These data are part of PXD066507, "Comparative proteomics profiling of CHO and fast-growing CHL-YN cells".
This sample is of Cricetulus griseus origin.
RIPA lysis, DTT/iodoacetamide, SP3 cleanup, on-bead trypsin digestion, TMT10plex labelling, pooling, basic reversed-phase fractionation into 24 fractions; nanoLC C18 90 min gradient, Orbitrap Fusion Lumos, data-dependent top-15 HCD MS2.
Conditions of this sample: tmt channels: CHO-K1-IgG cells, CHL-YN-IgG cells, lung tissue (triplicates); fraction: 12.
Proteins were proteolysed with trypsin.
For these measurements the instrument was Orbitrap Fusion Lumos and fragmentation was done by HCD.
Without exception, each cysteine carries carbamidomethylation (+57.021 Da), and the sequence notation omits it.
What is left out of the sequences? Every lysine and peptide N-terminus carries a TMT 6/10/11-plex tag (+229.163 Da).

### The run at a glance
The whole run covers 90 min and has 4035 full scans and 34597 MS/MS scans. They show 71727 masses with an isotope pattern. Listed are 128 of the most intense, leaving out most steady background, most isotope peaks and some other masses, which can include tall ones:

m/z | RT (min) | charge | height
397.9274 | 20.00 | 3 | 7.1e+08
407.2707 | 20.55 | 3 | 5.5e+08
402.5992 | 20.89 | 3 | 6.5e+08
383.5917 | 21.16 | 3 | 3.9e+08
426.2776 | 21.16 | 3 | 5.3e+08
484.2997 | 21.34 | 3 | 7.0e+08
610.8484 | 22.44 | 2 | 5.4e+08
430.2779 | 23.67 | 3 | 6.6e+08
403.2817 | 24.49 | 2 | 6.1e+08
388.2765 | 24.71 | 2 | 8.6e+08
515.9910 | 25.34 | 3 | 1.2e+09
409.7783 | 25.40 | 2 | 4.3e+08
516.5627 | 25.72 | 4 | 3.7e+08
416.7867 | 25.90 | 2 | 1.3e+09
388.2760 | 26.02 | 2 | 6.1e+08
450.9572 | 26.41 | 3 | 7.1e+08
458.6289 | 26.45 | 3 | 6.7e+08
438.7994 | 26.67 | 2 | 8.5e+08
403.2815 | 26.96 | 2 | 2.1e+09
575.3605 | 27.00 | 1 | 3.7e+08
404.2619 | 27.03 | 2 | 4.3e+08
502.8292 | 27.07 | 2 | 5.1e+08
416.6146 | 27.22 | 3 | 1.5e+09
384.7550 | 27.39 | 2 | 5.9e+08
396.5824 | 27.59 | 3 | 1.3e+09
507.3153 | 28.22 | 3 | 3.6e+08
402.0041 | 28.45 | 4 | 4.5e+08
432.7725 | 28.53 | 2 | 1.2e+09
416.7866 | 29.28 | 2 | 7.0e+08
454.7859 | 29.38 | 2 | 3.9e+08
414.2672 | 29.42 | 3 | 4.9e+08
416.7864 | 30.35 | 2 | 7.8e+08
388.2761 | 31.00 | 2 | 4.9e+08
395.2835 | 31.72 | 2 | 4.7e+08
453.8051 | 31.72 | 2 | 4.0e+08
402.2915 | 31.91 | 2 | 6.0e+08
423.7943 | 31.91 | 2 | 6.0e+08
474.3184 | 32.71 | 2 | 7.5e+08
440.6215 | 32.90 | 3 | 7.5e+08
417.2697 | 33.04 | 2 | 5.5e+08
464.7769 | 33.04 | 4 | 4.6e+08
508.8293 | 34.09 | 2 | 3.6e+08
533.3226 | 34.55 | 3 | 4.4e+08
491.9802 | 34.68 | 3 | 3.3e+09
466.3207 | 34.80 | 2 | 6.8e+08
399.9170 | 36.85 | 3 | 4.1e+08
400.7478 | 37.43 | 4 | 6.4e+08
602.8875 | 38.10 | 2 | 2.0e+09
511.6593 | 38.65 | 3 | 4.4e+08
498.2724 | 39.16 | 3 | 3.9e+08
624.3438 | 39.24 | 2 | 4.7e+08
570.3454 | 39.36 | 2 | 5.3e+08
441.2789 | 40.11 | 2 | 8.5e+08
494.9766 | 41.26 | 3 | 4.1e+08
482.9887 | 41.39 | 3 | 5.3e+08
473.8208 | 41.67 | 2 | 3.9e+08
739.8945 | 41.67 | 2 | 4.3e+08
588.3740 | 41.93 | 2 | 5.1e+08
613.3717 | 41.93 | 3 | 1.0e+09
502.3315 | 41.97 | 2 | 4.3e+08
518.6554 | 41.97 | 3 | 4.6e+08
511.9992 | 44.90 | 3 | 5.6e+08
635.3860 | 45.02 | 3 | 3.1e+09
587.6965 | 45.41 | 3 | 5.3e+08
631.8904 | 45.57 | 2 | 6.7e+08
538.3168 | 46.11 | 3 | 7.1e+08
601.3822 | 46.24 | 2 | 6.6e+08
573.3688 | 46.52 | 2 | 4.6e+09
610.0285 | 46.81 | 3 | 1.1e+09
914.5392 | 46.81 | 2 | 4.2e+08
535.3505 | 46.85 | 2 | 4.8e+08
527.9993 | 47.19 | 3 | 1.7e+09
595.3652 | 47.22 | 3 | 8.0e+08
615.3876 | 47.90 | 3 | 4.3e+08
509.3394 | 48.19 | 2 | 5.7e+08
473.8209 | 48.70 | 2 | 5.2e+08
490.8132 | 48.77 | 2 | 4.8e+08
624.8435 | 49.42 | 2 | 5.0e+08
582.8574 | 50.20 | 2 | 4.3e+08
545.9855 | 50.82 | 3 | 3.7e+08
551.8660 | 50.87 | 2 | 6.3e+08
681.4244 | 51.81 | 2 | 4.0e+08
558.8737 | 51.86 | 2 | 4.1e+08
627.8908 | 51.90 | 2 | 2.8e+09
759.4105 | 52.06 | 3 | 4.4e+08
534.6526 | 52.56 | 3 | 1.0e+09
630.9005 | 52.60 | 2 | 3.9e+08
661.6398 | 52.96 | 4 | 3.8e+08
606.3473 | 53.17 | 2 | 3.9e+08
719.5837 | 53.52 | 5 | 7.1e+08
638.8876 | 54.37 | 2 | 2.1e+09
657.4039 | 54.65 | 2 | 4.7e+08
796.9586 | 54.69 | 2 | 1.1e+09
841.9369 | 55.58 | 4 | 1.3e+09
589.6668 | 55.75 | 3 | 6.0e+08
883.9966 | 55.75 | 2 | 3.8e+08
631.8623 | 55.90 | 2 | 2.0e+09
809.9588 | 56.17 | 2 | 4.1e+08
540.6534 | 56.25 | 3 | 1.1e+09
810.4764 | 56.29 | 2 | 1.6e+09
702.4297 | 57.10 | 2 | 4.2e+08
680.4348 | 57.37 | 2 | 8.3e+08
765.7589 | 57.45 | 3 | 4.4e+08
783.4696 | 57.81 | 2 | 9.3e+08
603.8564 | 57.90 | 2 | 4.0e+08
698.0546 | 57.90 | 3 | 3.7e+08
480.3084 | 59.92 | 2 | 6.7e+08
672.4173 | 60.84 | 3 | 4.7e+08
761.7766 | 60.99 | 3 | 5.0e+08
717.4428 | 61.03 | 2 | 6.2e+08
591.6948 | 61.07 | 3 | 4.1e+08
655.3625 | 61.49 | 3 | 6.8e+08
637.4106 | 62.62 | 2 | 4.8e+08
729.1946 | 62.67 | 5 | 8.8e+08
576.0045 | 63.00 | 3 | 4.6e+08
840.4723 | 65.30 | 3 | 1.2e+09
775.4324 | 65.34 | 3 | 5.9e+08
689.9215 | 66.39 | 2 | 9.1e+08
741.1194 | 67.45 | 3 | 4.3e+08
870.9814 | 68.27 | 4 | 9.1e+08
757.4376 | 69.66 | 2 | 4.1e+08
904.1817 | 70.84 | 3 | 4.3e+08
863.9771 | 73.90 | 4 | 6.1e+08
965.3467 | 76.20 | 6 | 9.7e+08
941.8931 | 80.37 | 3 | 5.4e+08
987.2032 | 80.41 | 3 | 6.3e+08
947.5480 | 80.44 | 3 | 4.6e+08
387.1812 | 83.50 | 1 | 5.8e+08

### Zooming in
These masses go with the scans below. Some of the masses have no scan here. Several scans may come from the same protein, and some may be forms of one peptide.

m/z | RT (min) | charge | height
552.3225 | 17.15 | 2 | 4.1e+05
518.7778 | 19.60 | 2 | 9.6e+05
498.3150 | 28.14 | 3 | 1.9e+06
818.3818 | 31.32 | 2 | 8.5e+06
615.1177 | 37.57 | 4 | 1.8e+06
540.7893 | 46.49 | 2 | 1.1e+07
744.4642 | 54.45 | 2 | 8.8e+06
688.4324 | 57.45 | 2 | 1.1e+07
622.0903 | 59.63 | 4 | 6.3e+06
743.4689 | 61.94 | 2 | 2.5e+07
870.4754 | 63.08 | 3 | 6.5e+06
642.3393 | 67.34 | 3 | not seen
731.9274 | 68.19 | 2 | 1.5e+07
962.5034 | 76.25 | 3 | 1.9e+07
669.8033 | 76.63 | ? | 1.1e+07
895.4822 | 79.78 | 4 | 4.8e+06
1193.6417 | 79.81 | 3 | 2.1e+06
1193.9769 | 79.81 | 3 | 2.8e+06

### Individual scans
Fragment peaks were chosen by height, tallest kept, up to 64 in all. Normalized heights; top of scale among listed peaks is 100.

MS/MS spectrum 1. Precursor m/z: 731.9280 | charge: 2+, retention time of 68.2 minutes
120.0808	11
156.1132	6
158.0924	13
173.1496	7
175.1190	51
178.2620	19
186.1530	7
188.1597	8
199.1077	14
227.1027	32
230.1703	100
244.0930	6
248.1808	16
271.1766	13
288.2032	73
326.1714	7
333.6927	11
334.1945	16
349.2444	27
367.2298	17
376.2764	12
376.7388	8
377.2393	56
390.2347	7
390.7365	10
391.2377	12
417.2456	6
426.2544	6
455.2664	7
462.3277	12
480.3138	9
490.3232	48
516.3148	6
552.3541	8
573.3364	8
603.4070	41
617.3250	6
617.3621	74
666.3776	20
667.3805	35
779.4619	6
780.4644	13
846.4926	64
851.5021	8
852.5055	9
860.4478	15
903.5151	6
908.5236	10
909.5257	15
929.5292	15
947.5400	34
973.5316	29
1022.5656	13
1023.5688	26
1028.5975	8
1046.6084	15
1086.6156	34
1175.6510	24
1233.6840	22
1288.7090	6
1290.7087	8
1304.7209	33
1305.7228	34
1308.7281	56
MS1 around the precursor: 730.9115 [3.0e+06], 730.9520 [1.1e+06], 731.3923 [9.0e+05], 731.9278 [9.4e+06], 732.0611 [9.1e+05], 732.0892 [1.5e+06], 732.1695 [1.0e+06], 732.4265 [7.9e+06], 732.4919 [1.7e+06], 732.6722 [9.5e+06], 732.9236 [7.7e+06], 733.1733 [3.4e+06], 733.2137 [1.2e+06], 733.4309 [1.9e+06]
Likeliest peptide: FLLQDTVELR (confidence 99%)
Source protein: Eukaryotic translation initiation factor 4 gamma 2 (A0A8C2LBN9)
Peak assignments: F immonium = 120.0808, y1-NH3 = 158.0924, y1 = 175.1190, cleaved tag = 230.1703, int. QD = 244.0930, y2-NH3 = 271.1766, y2 = 288.2032, a1 = 349.2444, b1 = 377.2393, y3 = 417.2456, a2 = 462.3277, b2 = 490.3232, y4 = 516.3148, b3 = 603.4070, y5 = 617.3621, b5 = 846.4926, y7 = 860.4478, b6-H2O = 929.5292, b6 = 947.5400, y8 = 973.5316, b7-H2O = 1028.5975, b7 = 1046.6084, y9 = 1086.6156, b8 = 1175.6510

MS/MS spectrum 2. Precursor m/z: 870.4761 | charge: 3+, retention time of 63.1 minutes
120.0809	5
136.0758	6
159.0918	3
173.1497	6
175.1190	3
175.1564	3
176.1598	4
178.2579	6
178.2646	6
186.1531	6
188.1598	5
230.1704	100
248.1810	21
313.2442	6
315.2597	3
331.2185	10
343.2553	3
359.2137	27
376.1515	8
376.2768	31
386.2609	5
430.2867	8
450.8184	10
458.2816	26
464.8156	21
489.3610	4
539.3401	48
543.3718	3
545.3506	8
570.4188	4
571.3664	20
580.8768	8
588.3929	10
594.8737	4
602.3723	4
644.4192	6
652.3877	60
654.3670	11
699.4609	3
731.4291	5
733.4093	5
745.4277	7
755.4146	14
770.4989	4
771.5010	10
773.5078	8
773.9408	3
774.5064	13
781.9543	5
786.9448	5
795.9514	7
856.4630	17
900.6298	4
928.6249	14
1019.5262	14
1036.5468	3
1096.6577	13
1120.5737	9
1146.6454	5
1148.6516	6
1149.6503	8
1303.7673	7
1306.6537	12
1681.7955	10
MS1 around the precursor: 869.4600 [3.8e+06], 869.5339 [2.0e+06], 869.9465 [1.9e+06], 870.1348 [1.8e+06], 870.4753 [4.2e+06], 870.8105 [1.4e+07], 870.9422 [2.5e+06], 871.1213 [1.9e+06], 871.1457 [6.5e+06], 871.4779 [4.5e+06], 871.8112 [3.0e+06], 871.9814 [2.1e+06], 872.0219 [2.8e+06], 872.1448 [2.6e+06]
Likeliest peptide: EVLKPYDWTYTTDYK (confidence 99%)
Source protein: TIP41-like protein (Tiprl, A0A3L7HK70)
Peak assignments: Y immonium = 136.0758, W immonium = 159.0918, cleaved tag = 230.1704, a1 = 331.2185, b1 = 359.2137, int. PYD = 376.1515, y1 = 376.2768, a2 = 430.2867, b2 = 458.2816, b4++ = 464.8156, y2 = 539.3401, a3 = 543.3718, int. VLK = 570.4188, b3 = 571.3664, b6++ = 594.8737, b7++ = 652.3877, y3 = 654.3670, int. KPYD = 733.4093, b8++ = 745.4277, y4 = 755.4146, b9-H2O++ = 786.9448, b9++ = 795.9514, y5 = 856.4630, a4 = 900.6298, b4 = 928.6249, y6 = 1019.5262, y7 = 1120.5737, b7 = 1303.7673, y8 = 1306.6537, y11 = 1681.7955

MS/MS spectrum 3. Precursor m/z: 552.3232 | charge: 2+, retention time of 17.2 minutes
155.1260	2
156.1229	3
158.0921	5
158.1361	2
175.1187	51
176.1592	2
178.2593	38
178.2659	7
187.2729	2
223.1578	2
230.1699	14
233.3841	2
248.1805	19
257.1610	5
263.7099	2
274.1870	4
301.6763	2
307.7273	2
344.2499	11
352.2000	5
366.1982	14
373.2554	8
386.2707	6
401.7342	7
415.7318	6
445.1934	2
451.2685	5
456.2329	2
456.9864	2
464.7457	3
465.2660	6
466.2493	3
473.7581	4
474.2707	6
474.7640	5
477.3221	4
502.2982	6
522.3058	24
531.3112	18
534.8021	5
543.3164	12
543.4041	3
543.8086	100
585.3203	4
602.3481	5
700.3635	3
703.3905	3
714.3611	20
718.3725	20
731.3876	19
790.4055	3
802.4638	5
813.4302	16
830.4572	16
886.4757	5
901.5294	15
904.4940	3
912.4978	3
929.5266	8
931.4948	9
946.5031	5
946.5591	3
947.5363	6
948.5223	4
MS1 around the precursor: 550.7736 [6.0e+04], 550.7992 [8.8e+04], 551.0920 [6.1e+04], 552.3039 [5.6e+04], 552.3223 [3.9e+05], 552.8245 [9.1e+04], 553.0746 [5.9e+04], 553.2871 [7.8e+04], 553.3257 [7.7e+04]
Likeliest peptide: RSEEVVR (confidence 95%)
Source protein: Tax1-binding protein 3 (Tax1bp3, A0A8C2M6G8)
Peak assignments: y1-NH3 = 158.0921, y1 = 175.1187, cleaved tag = 230.1699, y2-NH3 = 257.1610, y2 = 274.1870, b4++ = 366.1982, y3 = 373.2554, b1 = 386.2707, b5++ = 415.7318, int. SEEV = 445.1934, b6++ = 465.2660, y4 = 502.2982, parent-H2O++ = 543.3164, parent-NH3++ = 543.8086, b3-NH3 = 585.3203, b3 = 602.3481, y6-H2O = 700.3635, a4 = 703.3905, b4-NH3 = 714.3611, y6 = 718.3725, b4 = 731.3876, a5 = 802.4638, b5-NH3 = 813.4302, b5 = 830.4572, a6 = 901.5294, b6-NH3 = 912.4978, b6 = 929.5266

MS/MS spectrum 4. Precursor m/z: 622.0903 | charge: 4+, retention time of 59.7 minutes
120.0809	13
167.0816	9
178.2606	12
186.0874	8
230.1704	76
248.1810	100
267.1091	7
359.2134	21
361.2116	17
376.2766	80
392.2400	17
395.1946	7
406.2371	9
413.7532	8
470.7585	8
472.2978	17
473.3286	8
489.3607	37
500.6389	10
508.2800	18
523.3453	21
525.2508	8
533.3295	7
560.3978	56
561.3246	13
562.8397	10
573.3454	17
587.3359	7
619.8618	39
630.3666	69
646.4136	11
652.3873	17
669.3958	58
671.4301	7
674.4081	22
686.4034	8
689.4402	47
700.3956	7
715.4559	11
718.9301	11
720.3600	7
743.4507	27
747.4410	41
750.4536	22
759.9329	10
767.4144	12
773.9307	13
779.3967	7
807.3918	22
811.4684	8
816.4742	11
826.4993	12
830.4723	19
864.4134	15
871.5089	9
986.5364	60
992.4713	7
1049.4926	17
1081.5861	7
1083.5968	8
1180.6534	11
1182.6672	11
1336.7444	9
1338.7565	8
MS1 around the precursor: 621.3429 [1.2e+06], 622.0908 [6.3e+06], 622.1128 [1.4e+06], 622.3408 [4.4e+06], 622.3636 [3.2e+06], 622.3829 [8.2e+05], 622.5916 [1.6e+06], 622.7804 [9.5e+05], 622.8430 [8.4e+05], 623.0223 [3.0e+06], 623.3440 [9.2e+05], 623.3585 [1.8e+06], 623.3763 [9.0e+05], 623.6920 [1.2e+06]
Likeliest peptide: MFDPSGQGVVNKDEFK (confidence 99%)
Source protein: Phosphotransferase (H671_1g1700, A0A061IR34)
Peak assignments: F immonium = 120.0809, cleaved tag = 230.1704, b1 = 361.2116, y1 = 376.2766, b2 = 508.2800, y2 = 523.3453, y5++ = 562.8397, int. NKD = 587.3359, y6++ = 619.8618, y3 = 652.3873, y7++ = 669.3958, int. VNKD = 686.4034, y8++ = 718.9301, b4 = 720.3600, y9++ = 747.4410, y4 = 767.4144, a5 = 779.3967, b5 = 807.3918, y10++ = 811.4684, b6 = 864.4134, b7 = 992.4713, b8 = 1049.4926

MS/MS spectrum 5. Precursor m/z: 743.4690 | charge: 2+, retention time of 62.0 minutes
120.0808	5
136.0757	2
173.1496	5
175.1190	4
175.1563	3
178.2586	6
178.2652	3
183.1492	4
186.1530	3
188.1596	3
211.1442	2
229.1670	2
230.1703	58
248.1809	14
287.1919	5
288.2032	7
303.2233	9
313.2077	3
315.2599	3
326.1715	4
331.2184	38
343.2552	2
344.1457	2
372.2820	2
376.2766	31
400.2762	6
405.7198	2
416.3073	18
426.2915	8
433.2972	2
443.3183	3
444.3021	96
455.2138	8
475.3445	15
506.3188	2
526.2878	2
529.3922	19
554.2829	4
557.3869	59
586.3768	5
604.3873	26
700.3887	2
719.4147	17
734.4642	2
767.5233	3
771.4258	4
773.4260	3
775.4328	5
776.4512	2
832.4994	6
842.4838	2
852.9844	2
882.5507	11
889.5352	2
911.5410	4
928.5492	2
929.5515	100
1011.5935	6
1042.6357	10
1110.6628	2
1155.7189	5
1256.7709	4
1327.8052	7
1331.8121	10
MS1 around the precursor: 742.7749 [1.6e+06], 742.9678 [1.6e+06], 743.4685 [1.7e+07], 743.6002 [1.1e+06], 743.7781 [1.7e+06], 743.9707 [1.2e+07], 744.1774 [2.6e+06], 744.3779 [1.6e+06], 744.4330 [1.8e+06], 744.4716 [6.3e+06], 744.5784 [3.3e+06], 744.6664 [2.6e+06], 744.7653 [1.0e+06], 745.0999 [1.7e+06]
Likeliest peptide: TLIPIDEVK (confidence 99%)
Source protein: Importin-4 isoform X1 (Ipo4, A0A9J7HGI5)
Peak assignments: int. IP-CO = 183.1492, int. IP = 211.1442, cleaved tag = 230.1703, a1 = 303.2233, int. PID = 326.1715, b1 = 331.2184, int. DEV = 344.1457, y1 = 376.2766, a2 = 416.3073, b2-H2O = 426.2915, b2 = 444.3021, int. PIDE = 455.2138, y2 = 475.3445, a3 = 529.3922, int. PIDEV = 554.2829, b3 = 557.3869, y3-H2O = 586.3768, y3 = 604.3873, y4 = 719.4147, parent-H2O++ = 734.4642, b5 = 767.5233, y5 = 832.4994, b6 = 882.5507, y6-H2O = 911.5410, y6 = 929.5515, b7 = 1011.5935, y7 = 1042.6357, b8 = 1110.6628, y8 = 1155.7189

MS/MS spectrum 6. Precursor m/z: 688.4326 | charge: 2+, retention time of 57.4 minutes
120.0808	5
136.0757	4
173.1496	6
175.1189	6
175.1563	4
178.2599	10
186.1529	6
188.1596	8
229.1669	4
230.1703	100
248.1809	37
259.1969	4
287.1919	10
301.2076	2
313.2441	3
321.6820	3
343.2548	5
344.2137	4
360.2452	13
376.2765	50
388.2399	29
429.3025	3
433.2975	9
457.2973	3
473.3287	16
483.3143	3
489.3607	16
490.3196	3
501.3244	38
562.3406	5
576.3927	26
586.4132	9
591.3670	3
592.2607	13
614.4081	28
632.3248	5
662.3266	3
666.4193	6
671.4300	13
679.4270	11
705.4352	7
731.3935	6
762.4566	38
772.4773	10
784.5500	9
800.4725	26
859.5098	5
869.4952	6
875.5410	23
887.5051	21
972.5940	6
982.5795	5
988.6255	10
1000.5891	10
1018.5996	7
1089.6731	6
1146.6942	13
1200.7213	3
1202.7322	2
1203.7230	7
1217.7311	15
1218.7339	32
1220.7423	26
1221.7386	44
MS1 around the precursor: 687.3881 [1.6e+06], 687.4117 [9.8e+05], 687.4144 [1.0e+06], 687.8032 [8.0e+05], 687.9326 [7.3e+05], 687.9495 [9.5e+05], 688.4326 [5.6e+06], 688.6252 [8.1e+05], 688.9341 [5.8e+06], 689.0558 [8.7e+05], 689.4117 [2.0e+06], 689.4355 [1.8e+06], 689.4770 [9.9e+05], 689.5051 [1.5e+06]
Likeliest peptide: GTLLGESLK (confidence 99%)
Source protein: TIP41-like protein (Tiprl, A0A3L7HK70)
Peak assignments: cleaved tag = 230.1703, a1 = 259.1969, b1 = 287.1919, y4-H2O++ = 344.2137, a2 = 360.2452, y1 = 376.2765, b2 = 388.2399, a3 = 473.3287, b3-H2O = 483.3143, y2 = 489.3607, b3 = 501.3244, y3 = 576.3927, a4 = 586.4132, b4 = 614.4081, b5 = 671.4300, parent-H2O++ = 679.4270, y4 = 705.4352, y5 = 762.4566, a6 = 772.4773, b6 = 800.4725, a7 = 859.5098, b7-H2O = 869.4952, y6 = 875.5410, b7 = 887.5051, a8 = 972.5940, b8-H2O = 982.5795, y7 = 988.6255, b8 = 1000.5891, y8 = 1089.6731

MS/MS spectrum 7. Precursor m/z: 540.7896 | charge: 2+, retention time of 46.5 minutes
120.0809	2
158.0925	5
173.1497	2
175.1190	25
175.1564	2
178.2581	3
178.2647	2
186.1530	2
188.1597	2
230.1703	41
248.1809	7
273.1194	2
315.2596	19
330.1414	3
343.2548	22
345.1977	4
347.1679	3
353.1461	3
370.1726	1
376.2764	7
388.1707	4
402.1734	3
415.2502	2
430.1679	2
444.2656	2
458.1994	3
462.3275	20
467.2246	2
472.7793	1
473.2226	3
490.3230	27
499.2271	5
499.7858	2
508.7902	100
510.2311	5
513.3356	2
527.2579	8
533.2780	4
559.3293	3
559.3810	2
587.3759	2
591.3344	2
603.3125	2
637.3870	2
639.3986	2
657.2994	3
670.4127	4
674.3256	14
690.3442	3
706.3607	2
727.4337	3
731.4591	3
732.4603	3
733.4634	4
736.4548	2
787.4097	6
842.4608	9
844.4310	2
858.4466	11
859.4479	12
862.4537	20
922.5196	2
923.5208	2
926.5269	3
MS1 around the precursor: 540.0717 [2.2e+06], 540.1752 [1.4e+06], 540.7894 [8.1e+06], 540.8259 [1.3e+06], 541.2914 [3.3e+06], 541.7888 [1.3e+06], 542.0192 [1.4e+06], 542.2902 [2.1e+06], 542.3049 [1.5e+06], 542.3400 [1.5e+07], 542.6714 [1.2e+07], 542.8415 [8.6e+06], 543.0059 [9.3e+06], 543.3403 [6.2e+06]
Likeliest peptide: IFPM[Oxidation]GDR (confidence 99%)
Source protein: Proteasome subunit beta (Psmb3, A0A3L7HBQ0)
Peak assignments: F immonium = 120.0809, y1-NH3 = 158.0925, y1 = 175.1190, cleaved tag = 230.1703, y2-NH3 = 273.1194, a1 = 315.2596, y3-NH3 = 330.1414, b1 = 343.2548, y3 = 347.1679, a2 = 462.3275, b2 = 490.3230, parent-CH4SO++ = 508.7902, y5-CH4SO = 527.2579, a3 = 559.3810, b3 = 587.3759, b4-CH4SO = 670.4127, y6-CH4SO = 674.3256, b5-CH4SO = 727.4337, b6-CH4SO = 842.4608

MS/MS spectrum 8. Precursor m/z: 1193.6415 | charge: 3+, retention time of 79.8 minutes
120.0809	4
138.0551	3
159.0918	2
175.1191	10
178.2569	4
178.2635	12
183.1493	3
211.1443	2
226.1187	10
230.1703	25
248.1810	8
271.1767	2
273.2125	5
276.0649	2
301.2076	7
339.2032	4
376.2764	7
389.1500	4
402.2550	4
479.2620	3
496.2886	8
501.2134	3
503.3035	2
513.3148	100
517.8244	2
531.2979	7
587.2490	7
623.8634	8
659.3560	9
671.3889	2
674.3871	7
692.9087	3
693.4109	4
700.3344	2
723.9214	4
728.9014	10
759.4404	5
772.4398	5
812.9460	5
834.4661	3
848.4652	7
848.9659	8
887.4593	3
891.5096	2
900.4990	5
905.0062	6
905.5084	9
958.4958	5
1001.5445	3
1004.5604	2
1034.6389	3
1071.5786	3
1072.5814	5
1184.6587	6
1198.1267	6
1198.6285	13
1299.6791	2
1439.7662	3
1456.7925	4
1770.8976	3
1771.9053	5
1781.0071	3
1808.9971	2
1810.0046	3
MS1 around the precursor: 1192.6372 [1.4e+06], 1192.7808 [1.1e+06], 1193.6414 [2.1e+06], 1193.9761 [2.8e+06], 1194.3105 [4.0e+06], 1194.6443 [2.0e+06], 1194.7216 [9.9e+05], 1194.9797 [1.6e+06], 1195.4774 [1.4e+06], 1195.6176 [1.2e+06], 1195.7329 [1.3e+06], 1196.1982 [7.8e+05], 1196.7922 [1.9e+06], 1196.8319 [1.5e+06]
Likeliest peptide: ATEQLQTALRDPAALPTLCDLLASATDPQIR (confidence 99%)
Source protein: Importin-4 isoform X1 (Ipo4, A0A9J7HGI5)
Peak assignments: y1 = 175.1191, int. LP-CO = 183.1493, int. LP = 211.1443, int. PQ = 226.1187, cleaved tag = 230.1703, y2-NH3 = 271.1767, a1 = 273.2125, int. CD = 276.0649, b1 = 301.2076, int. PQI = 339.2032, int. LCD = 389.1500, b2 = 402.2550, y4-NH3 = 496.2886, a3 = 503.3035, y4 = 513.3148, b3 = 531.2979, int. PTLCD = 587.2490, b4 = 659.3560, b10++ = 671.3889, int. PTLCDL = 700.3344, b11++ = 728.9014, b5 = 772.4398, b13++ = 812.9460, b14++ = 848.4652, b14++ M+1 = 848.9659, y8 = 887.4593, b6 = 900.4990, b15++ = 905.0062, b15++ M+1 = 905.5084, y9 = 958.4958, b7 = 1001.5445, y10 = 1071.5786, b8 = 1072.5814, y11 = 1184.6587, b20++ = 1198.1267, b20++ M+1 = 1198.6285, y12 = 1299.6791, b11-NH3 = 1439.7662, b11 = 1456.7925, y16 = 1770.8976, y16 M+1 = 1771.9053, a15 = 1781.0071, b15 = 1808.9971, b15 M+1 = 1810.0046

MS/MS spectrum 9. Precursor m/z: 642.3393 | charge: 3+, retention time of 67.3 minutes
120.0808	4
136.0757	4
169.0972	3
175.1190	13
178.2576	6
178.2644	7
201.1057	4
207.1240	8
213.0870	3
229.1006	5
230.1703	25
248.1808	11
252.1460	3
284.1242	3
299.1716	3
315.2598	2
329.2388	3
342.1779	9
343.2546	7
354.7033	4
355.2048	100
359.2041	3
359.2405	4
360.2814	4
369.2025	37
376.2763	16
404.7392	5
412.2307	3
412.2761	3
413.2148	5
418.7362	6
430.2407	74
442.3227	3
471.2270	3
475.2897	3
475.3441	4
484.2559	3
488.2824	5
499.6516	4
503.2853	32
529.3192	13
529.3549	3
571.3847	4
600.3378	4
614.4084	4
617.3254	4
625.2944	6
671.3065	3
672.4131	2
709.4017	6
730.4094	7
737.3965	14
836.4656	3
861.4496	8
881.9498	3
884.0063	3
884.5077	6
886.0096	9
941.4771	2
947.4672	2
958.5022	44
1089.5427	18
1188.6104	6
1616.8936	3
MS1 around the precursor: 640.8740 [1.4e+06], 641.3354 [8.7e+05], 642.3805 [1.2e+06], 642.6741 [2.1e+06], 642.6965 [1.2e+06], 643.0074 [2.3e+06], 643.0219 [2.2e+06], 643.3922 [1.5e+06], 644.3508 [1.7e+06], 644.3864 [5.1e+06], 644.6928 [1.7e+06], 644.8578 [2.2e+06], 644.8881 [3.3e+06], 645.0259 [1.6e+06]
Likeliest peptide: LCPHVMPMLEEALR (confidence 99%)
Source protein: Importin-4 isoform X1 (Ipo4, A0A9J7HGI5)
Peak assignments: y1 = 175.1190, cleaved tag = 230.1703, a1 = 315.2598, b1 = 343.2546, y3 = 359.2405, b4++ = 369.2025, b5++ = 418.7362, int. PMLE = 471.2270, a2 = 475.2897, b6++ = 484.2559, y4 = 488.2824, b2 = 503.2853, b3 = 600.3378, y5 = 617.3254, int. PMLEEA = 671.3065, a4 = 709.4017, y6 = 730.4094, b4 = 737.3965, b5 = 836.4656, y7 = 861.4496, y8-NH3 = 941.4771, y8 = 958.5022, y9 = 1089.5427, y10 = 1188.6104

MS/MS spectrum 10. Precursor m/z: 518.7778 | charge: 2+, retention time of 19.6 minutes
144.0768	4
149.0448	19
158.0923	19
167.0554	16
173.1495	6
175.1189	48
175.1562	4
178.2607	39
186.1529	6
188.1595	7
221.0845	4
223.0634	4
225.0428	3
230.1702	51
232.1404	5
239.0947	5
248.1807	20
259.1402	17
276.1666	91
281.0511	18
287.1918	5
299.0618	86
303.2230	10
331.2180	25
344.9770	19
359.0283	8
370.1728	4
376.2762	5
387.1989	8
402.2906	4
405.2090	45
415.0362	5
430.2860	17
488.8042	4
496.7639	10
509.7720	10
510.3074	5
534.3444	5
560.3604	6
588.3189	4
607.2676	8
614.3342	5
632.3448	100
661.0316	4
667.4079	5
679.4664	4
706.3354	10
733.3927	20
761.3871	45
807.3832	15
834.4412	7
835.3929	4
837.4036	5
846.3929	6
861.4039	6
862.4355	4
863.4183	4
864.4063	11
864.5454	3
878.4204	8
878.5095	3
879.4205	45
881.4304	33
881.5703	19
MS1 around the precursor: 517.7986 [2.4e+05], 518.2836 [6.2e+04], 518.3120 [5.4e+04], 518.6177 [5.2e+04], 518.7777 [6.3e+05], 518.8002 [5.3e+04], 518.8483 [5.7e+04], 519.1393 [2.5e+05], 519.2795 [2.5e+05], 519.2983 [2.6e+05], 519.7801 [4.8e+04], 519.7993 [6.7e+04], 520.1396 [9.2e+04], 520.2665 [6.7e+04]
Likeliest peptide: TVSDETR (confidence 98%)
Source protein: Serine/threonine-protein phosphatase 2A 56 kDa regulatory subunit (Ppp2r5c, A0A9J7G1R8)
Peak assignments: y1-NH3 = 158.0923, y1 = 175.1189, cleaved tag = 230.1702, y2-NH3 = 259.1402, y2 = 276.1666, a1 = 303.2230, b1 = 331.2180, y3-H2O = 387.1989, a2 = 402.2906, y3 = 405.2090, b2 = 430.2860, parent-H2O++ = 509.7720, y5 = 607.2676, b4-H2O = 614.3342, b4 = 632.3448, y6 = 706.3354, a5 = 733.3927, b5 = 761.3871, a6 = 834.4412, b6 = 862.4355

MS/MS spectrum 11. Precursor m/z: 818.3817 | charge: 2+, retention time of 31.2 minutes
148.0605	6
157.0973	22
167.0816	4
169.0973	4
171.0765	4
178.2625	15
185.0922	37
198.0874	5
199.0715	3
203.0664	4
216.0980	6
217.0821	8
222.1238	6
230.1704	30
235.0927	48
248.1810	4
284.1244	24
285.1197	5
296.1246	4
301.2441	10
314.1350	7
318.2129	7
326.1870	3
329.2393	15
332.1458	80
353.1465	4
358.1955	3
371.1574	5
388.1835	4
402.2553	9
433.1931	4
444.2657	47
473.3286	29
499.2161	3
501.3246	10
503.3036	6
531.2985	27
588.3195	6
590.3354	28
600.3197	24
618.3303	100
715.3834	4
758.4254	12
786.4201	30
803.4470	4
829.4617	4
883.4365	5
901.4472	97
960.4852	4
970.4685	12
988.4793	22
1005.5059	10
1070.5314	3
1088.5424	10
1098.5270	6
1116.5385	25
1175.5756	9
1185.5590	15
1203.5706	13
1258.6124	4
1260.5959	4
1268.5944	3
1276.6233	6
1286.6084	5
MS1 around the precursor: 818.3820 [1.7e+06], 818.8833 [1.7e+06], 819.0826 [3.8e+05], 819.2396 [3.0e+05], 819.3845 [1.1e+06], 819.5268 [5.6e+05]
Likeliest peptide: VDSSPADSQSTPSE (confidence 99%)
Source protein: TIP41-like protein (Tiprl, A0A3L7HK70)
Peak assignments: y1 = 148.0605, int. SP-CO = 157.0973, int. SP-H2O = 167.0816, int. PA = 169.0973, int. SP = 185.0922, int. SQ-H2O = 198.0874, int. DS = 203.0664, int. SQ = 216.0980, y2-H2O = 217.0821, cleaved tag = 230.1704, y2 = 235.0927, int. PAD = 284.1244, a1 = 301.2441, y3-H2O = 314.1350, b1 = 329.2393, y3 = 332.1458, int. SPAD = 371.1574, y4 = 433.1931, b2 = 444.2657, int. PADSQ = 499.2161, a3 = 503.3036, b3 = 531.2985, a4 = 590.3354, b4-H2O = 600.3197, b4 = 618.3303, b5 = 715.3834, a6 = 758.4254, b6 = 786.4201, b7-H2O = 883.4365, b7 = 901.4472, a8 = 960.4852, b8-H2O = 970.4685, b8 = 988.4793, a9 = 1088.5424, b9-H2O = 1098.5270, b9 = 1116.5385, a10 = 1175.5756, b10-H2O = 1185.5590, b10 = 1203.5706, b11-H2O = 1286.6084

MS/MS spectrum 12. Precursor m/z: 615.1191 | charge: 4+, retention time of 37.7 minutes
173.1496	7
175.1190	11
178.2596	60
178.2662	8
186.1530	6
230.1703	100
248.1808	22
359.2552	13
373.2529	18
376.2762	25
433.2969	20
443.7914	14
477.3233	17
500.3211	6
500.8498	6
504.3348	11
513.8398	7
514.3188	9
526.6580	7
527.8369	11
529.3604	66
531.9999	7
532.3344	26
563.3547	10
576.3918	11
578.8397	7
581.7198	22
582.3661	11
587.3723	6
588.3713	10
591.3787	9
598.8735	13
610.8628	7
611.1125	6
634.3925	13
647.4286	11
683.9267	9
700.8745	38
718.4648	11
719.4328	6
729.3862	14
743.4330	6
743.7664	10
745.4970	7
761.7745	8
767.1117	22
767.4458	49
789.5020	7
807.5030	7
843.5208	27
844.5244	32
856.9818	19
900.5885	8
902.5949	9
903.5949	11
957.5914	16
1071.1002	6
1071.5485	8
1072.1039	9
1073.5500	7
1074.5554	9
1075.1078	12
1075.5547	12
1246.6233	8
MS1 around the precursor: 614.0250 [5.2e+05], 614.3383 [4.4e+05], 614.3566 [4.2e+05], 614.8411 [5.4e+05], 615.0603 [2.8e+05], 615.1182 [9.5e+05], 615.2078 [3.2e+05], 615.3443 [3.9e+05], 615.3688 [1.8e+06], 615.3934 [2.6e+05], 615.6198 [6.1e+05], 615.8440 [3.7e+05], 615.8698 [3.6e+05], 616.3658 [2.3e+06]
Likeliest peptide: SAKPGQEEDGPLKGK (confidence 99%)
Source protein: Transcription initiation factor TFIID subunit 6 (Taf6, A0A9J7FX31)
Peak assignments: cleaved tag = 230.1703, b3++ = 373.2529, y1 = 376.2762, y2 = 433.2969, y5++ = 500.8498, b6++ = 514.3188, y6++ = 529.3604, b7++ = 578.8397, parent-NH3++++ = 610.8628, parent-NH3++++ M+1 = 611.1125, b9++ = 700.8745, b10++ = 729.3862, b3 = 745.4970, y12++ = 856.9818

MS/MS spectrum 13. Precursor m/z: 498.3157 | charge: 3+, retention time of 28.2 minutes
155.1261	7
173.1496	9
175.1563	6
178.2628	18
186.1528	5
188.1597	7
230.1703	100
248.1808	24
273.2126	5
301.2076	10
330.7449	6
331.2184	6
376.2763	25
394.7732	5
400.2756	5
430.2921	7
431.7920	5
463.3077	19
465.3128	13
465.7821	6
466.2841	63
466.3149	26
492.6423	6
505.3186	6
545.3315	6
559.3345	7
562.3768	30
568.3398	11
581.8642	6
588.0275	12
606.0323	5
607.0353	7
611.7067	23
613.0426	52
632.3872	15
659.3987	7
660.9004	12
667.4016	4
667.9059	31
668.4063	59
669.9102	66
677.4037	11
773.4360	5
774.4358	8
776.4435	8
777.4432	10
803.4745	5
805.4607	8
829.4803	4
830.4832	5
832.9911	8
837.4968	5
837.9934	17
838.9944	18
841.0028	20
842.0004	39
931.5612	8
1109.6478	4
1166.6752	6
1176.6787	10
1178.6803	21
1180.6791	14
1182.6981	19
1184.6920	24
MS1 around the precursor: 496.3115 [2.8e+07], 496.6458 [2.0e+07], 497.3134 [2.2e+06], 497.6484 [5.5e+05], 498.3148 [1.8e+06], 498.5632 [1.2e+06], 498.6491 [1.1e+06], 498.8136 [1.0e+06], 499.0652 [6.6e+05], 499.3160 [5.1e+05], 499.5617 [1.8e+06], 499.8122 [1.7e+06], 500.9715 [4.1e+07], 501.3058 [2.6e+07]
Likeliest peptide: TKQDVSK (confidence 95%)
Source protein: non-specific serine/threonine protein kinase (A0A8C2LR56)
Peak assignments: cleaved tag = 230.1703, b1 = 331.2184, y1 = 376.2763, y2 = 463.3077, b4++ = 466.2841, parent-NH3+++ = 492.6423, b6++ = 559.3345, y3 = 562.3768, y6++ = 581.8642, y4-H2O = 659.3987, y4 = 677.4037, y5 = 805.4607, b4 = 931.5612

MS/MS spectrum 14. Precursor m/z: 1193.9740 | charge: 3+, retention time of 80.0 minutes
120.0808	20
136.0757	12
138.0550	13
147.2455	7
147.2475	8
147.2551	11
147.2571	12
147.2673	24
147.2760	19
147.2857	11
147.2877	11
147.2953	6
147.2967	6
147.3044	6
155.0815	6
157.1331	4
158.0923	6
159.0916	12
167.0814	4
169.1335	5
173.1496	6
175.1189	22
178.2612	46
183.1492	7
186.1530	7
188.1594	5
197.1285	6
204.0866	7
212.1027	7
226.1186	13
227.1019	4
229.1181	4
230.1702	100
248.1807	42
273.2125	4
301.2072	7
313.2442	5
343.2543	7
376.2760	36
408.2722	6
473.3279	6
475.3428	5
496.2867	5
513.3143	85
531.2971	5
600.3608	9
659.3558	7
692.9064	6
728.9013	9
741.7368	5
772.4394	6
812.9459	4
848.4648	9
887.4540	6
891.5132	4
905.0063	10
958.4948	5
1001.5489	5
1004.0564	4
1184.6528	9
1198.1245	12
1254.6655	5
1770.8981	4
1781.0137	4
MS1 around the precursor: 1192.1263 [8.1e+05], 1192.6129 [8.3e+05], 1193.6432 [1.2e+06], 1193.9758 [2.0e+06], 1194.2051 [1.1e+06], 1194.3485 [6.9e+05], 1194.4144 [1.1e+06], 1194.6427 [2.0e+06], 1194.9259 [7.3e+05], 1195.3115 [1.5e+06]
Likeliest peptide: ATEQLQTALRDPAALPTLCDLLASATDPQIR as its M+1 isotope (confidence 99%)
Source protein: Importin-4 isoform X1 (Ipo4, A0A9J7HGI5)
Peak assignments: y1-NH3 = 158.0923, y1 = 175.1189, cleaved tag = 230.1702, a1 = 273.2125, b1 = 301.2072, y4-NH3 = 496.2867, y4 = 513.3143, b3 = 531.2971, b4 = 659.3558, b11++ = 728.9013, b5 = 772.4394, b13++ = 812.9459, b14++ = 848.4648, y8 = 887.4540, b15++ = 905.0063, y9 = 958.4948, b7 = 1001.5489, b17++ = 1004.0564, y11 = 1184.6528, b20++ = 1198.1245, b21++ = 1254.6655, y16 = 1770.8981

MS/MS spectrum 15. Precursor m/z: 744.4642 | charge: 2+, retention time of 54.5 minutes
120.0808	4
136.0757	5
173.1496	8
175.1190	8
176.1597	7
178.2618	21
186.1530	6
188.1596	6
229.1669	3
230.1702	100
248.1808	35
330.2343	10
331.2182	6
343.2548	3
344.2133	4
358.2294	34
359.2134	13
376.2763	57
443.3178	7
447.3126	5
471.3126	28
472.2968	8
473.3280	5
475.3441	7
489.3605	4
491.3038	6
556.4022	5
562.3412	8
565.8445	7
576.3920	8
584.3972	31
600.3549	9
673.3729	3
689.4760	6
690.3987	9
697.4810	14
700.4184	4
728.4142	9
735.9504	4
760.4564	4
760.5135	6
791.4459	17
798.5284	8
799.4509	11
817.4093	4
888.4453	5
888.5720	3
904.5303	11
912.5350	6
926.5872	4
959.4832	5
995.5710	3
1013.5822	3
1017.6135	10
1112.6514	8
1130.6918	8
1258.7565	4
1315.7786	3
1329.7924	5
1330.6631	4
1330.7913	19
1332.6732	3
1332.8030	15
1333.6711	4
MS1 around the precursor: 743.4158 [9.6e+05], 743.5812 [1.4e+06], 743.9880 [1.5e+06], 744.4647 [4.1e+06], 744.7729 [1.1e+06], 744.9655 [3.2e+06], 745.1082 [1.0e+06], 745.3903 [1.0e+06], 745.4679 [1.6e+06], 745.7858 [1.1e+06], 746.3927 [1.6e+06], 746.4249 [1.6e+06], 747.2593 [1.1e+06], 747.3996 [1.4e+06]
Likeliest peptide: QLLLTQADK (confidence 99%)
Source protein: Phosphotransferase (H671_1g1700, A0A061IR34)
Peak assignments: cleaved tag = 230.1702, a1 = 330.2343, b1 = 358.2294, y1 = 376.2763, a2 = 443.3178, b2 = 471.3126, y2 = 491.3038, a3 = 556.4022, y3 = 562.3412, b3 = 584.3972, y4-NH3 = 673.3729, y4 = 690.3987, b4 = 697.4810, parent-NH3++ = 735.9504, y5 = 791.4459, b5 = 798.5284, y6 = 904.5303, b6 = 926.5872, y7 = 1017.6135, b8 = 1112.6514, y8 = 1130.6918

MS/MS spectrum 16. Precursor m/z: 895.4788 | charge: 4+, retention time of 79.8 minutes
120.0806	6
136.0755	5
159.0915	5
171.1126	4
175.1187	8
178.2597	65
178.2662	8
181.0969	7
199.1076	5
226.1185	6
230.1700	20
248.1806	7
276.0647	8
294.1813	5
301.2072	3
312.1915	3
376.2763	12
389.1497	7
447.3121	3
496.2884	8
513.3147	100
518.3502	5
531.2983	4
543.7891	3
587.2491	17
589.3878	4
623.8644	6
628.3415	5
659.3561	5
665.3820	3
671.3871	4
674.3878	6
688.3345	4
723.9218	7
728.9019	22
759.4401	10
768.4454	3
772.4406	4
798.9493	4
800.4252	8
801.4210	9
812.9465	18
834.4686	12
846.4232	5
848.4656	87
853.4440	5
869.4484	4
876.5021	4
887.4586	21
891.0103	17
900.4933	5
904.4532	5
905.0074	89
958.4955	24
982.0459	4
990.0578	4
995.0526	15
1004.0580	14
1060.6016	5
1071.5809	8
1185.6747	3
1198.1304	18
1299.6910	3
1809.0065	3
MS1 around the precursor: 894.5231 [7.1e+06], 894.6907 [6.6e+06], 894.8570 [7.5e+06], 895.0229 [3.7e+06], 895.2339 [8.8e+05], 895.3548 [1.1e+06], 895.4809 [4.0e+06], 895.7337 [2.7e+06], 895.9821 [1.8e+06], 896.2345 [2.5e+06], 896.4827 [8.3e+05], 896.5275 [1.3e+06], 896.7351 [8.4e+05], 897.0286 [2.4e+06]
The same neutral mass as scan 8, in a different charge state and at about the same time. Recurring here: scan 8's b15++, b20++, y1, y4, y8, y9, y10 and y12.
Likeliest peptide: ATEQLQTALRDPAALPTLCDLLASATDPQIR (confidence 99%)
Source protein: Importin-4 isoform X1 (Ipo4, A0A9J7HGI5)
Peak assignments: int. PT-CO = 171.1126, y1 = 175.1187, int. PT-H2O = 181.0969, int. PT = 199.1076, int. PQ = 226.1185, cleaved tag = 230.1700, int. CD = 276.0647, int. LPT-H2O = 294.1813, b1 = 301.2072, int. LPT = 312.1915, int. LCD = 389.1497, y4-NH3 = 496.2884, y4 = 513.3147, b3 = 531.2983, int. PTLCD = 587.2491, y5 = 628.3415, b4 = 659.3561, b10++ = 671.3871, b11++ = 728.9019, b5 = 772.4406, y7 = 800.4252, b13++ = 812.9465, b14++ = 848.4656, y8-H2O = 869.4484, y8 = 887.4586, b6 = 900.4933, b15++ = 905.0074, y9 = 958.4955, b17-H2O++ = 995.0526, b17++ = 1004.0580, b18++ = 1060.6016, y10 = 1071.5809, b9 = 1185.6747, b20++ = 1198.1304, y12 = 1299.6910, b15 = 1809.0065

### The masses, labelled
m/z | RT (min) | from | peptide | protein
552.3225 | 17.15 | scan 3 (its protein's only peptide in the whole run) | RSEEVVR | Tax1bp3 (rests on one peptide)
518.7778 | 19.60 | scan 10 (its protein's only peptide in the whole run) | TVSDETR | Ppp2r5c (rests on one peptide)
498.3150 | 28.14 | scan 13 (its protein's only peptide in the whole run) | TKQDVSK | non-specific serine/threonine protein kinase (A0A8C2LR56) (rests on one peptide)
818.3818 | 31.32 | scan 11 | VDSSPADSQSTPSE | Tiprl
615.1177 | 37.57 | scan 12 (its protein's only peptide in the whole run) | SAKPGQEEDGPLKGK | Taf6 (rests on one peptide)
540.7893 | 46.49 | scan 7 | IFPM[Oxidation]GDR | Psmb3
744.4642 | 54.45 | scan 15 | QLLLTQADK | Phosphotransferase (A0A061IR34)
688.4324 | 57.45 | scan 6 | GTLLGESLK | Tiprl
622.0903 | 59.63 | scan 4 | MFDPSGQGVVNKDEFK | Phosphotransferase (A0A061IR34)
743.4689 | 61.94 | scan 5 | TLIPIDEVK | Ipo4
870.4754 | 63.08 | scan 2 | EVLKPYDWTYTTDYK | Tiprl
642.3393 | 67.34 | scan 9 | LCPHVMPMLEEALR | Ipo4
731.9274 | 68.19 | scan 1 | FLLQDTVELR | Eukaryotic translation initiation factor 4 gamma 2 (A0A8C2LBN9)
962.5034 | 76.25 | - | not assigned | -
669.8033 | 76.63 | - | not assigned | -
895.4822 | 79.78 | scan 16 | ATEQLQTALRDPAALPTLCDLLASATDPQIR | Ipo4
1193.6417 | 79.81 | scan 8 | ATEQLQTALRDPAALPTLCDLLASATDPQIR | Ipo4
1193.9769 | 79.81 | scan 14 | ATEQLQTALRDPAALPTLCDLLASATDPQIR as its M+1 isotope | Ipo4

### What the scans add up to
- Scans 2, 6 and 11: 3 peptides of TIP41-like protein (Tiprl, A0A3L7HK70). These scans cover residues 103-126 and 258-271 of its 271 residues.
- Scans 4 and 15: 2 peptides of Phosphotransferase (H671_1g1700, A0A061IR34). These scans cover residues 575-599 of its 637 residues.
- Scans 5, 8, 9, 14 and 16: 3 peptides of Importin-4 isoform X1 (Ipo4, A0A9J7HGI5). These scans cover residues 24-54, 212-220 and 349-362 of its 1114 residues.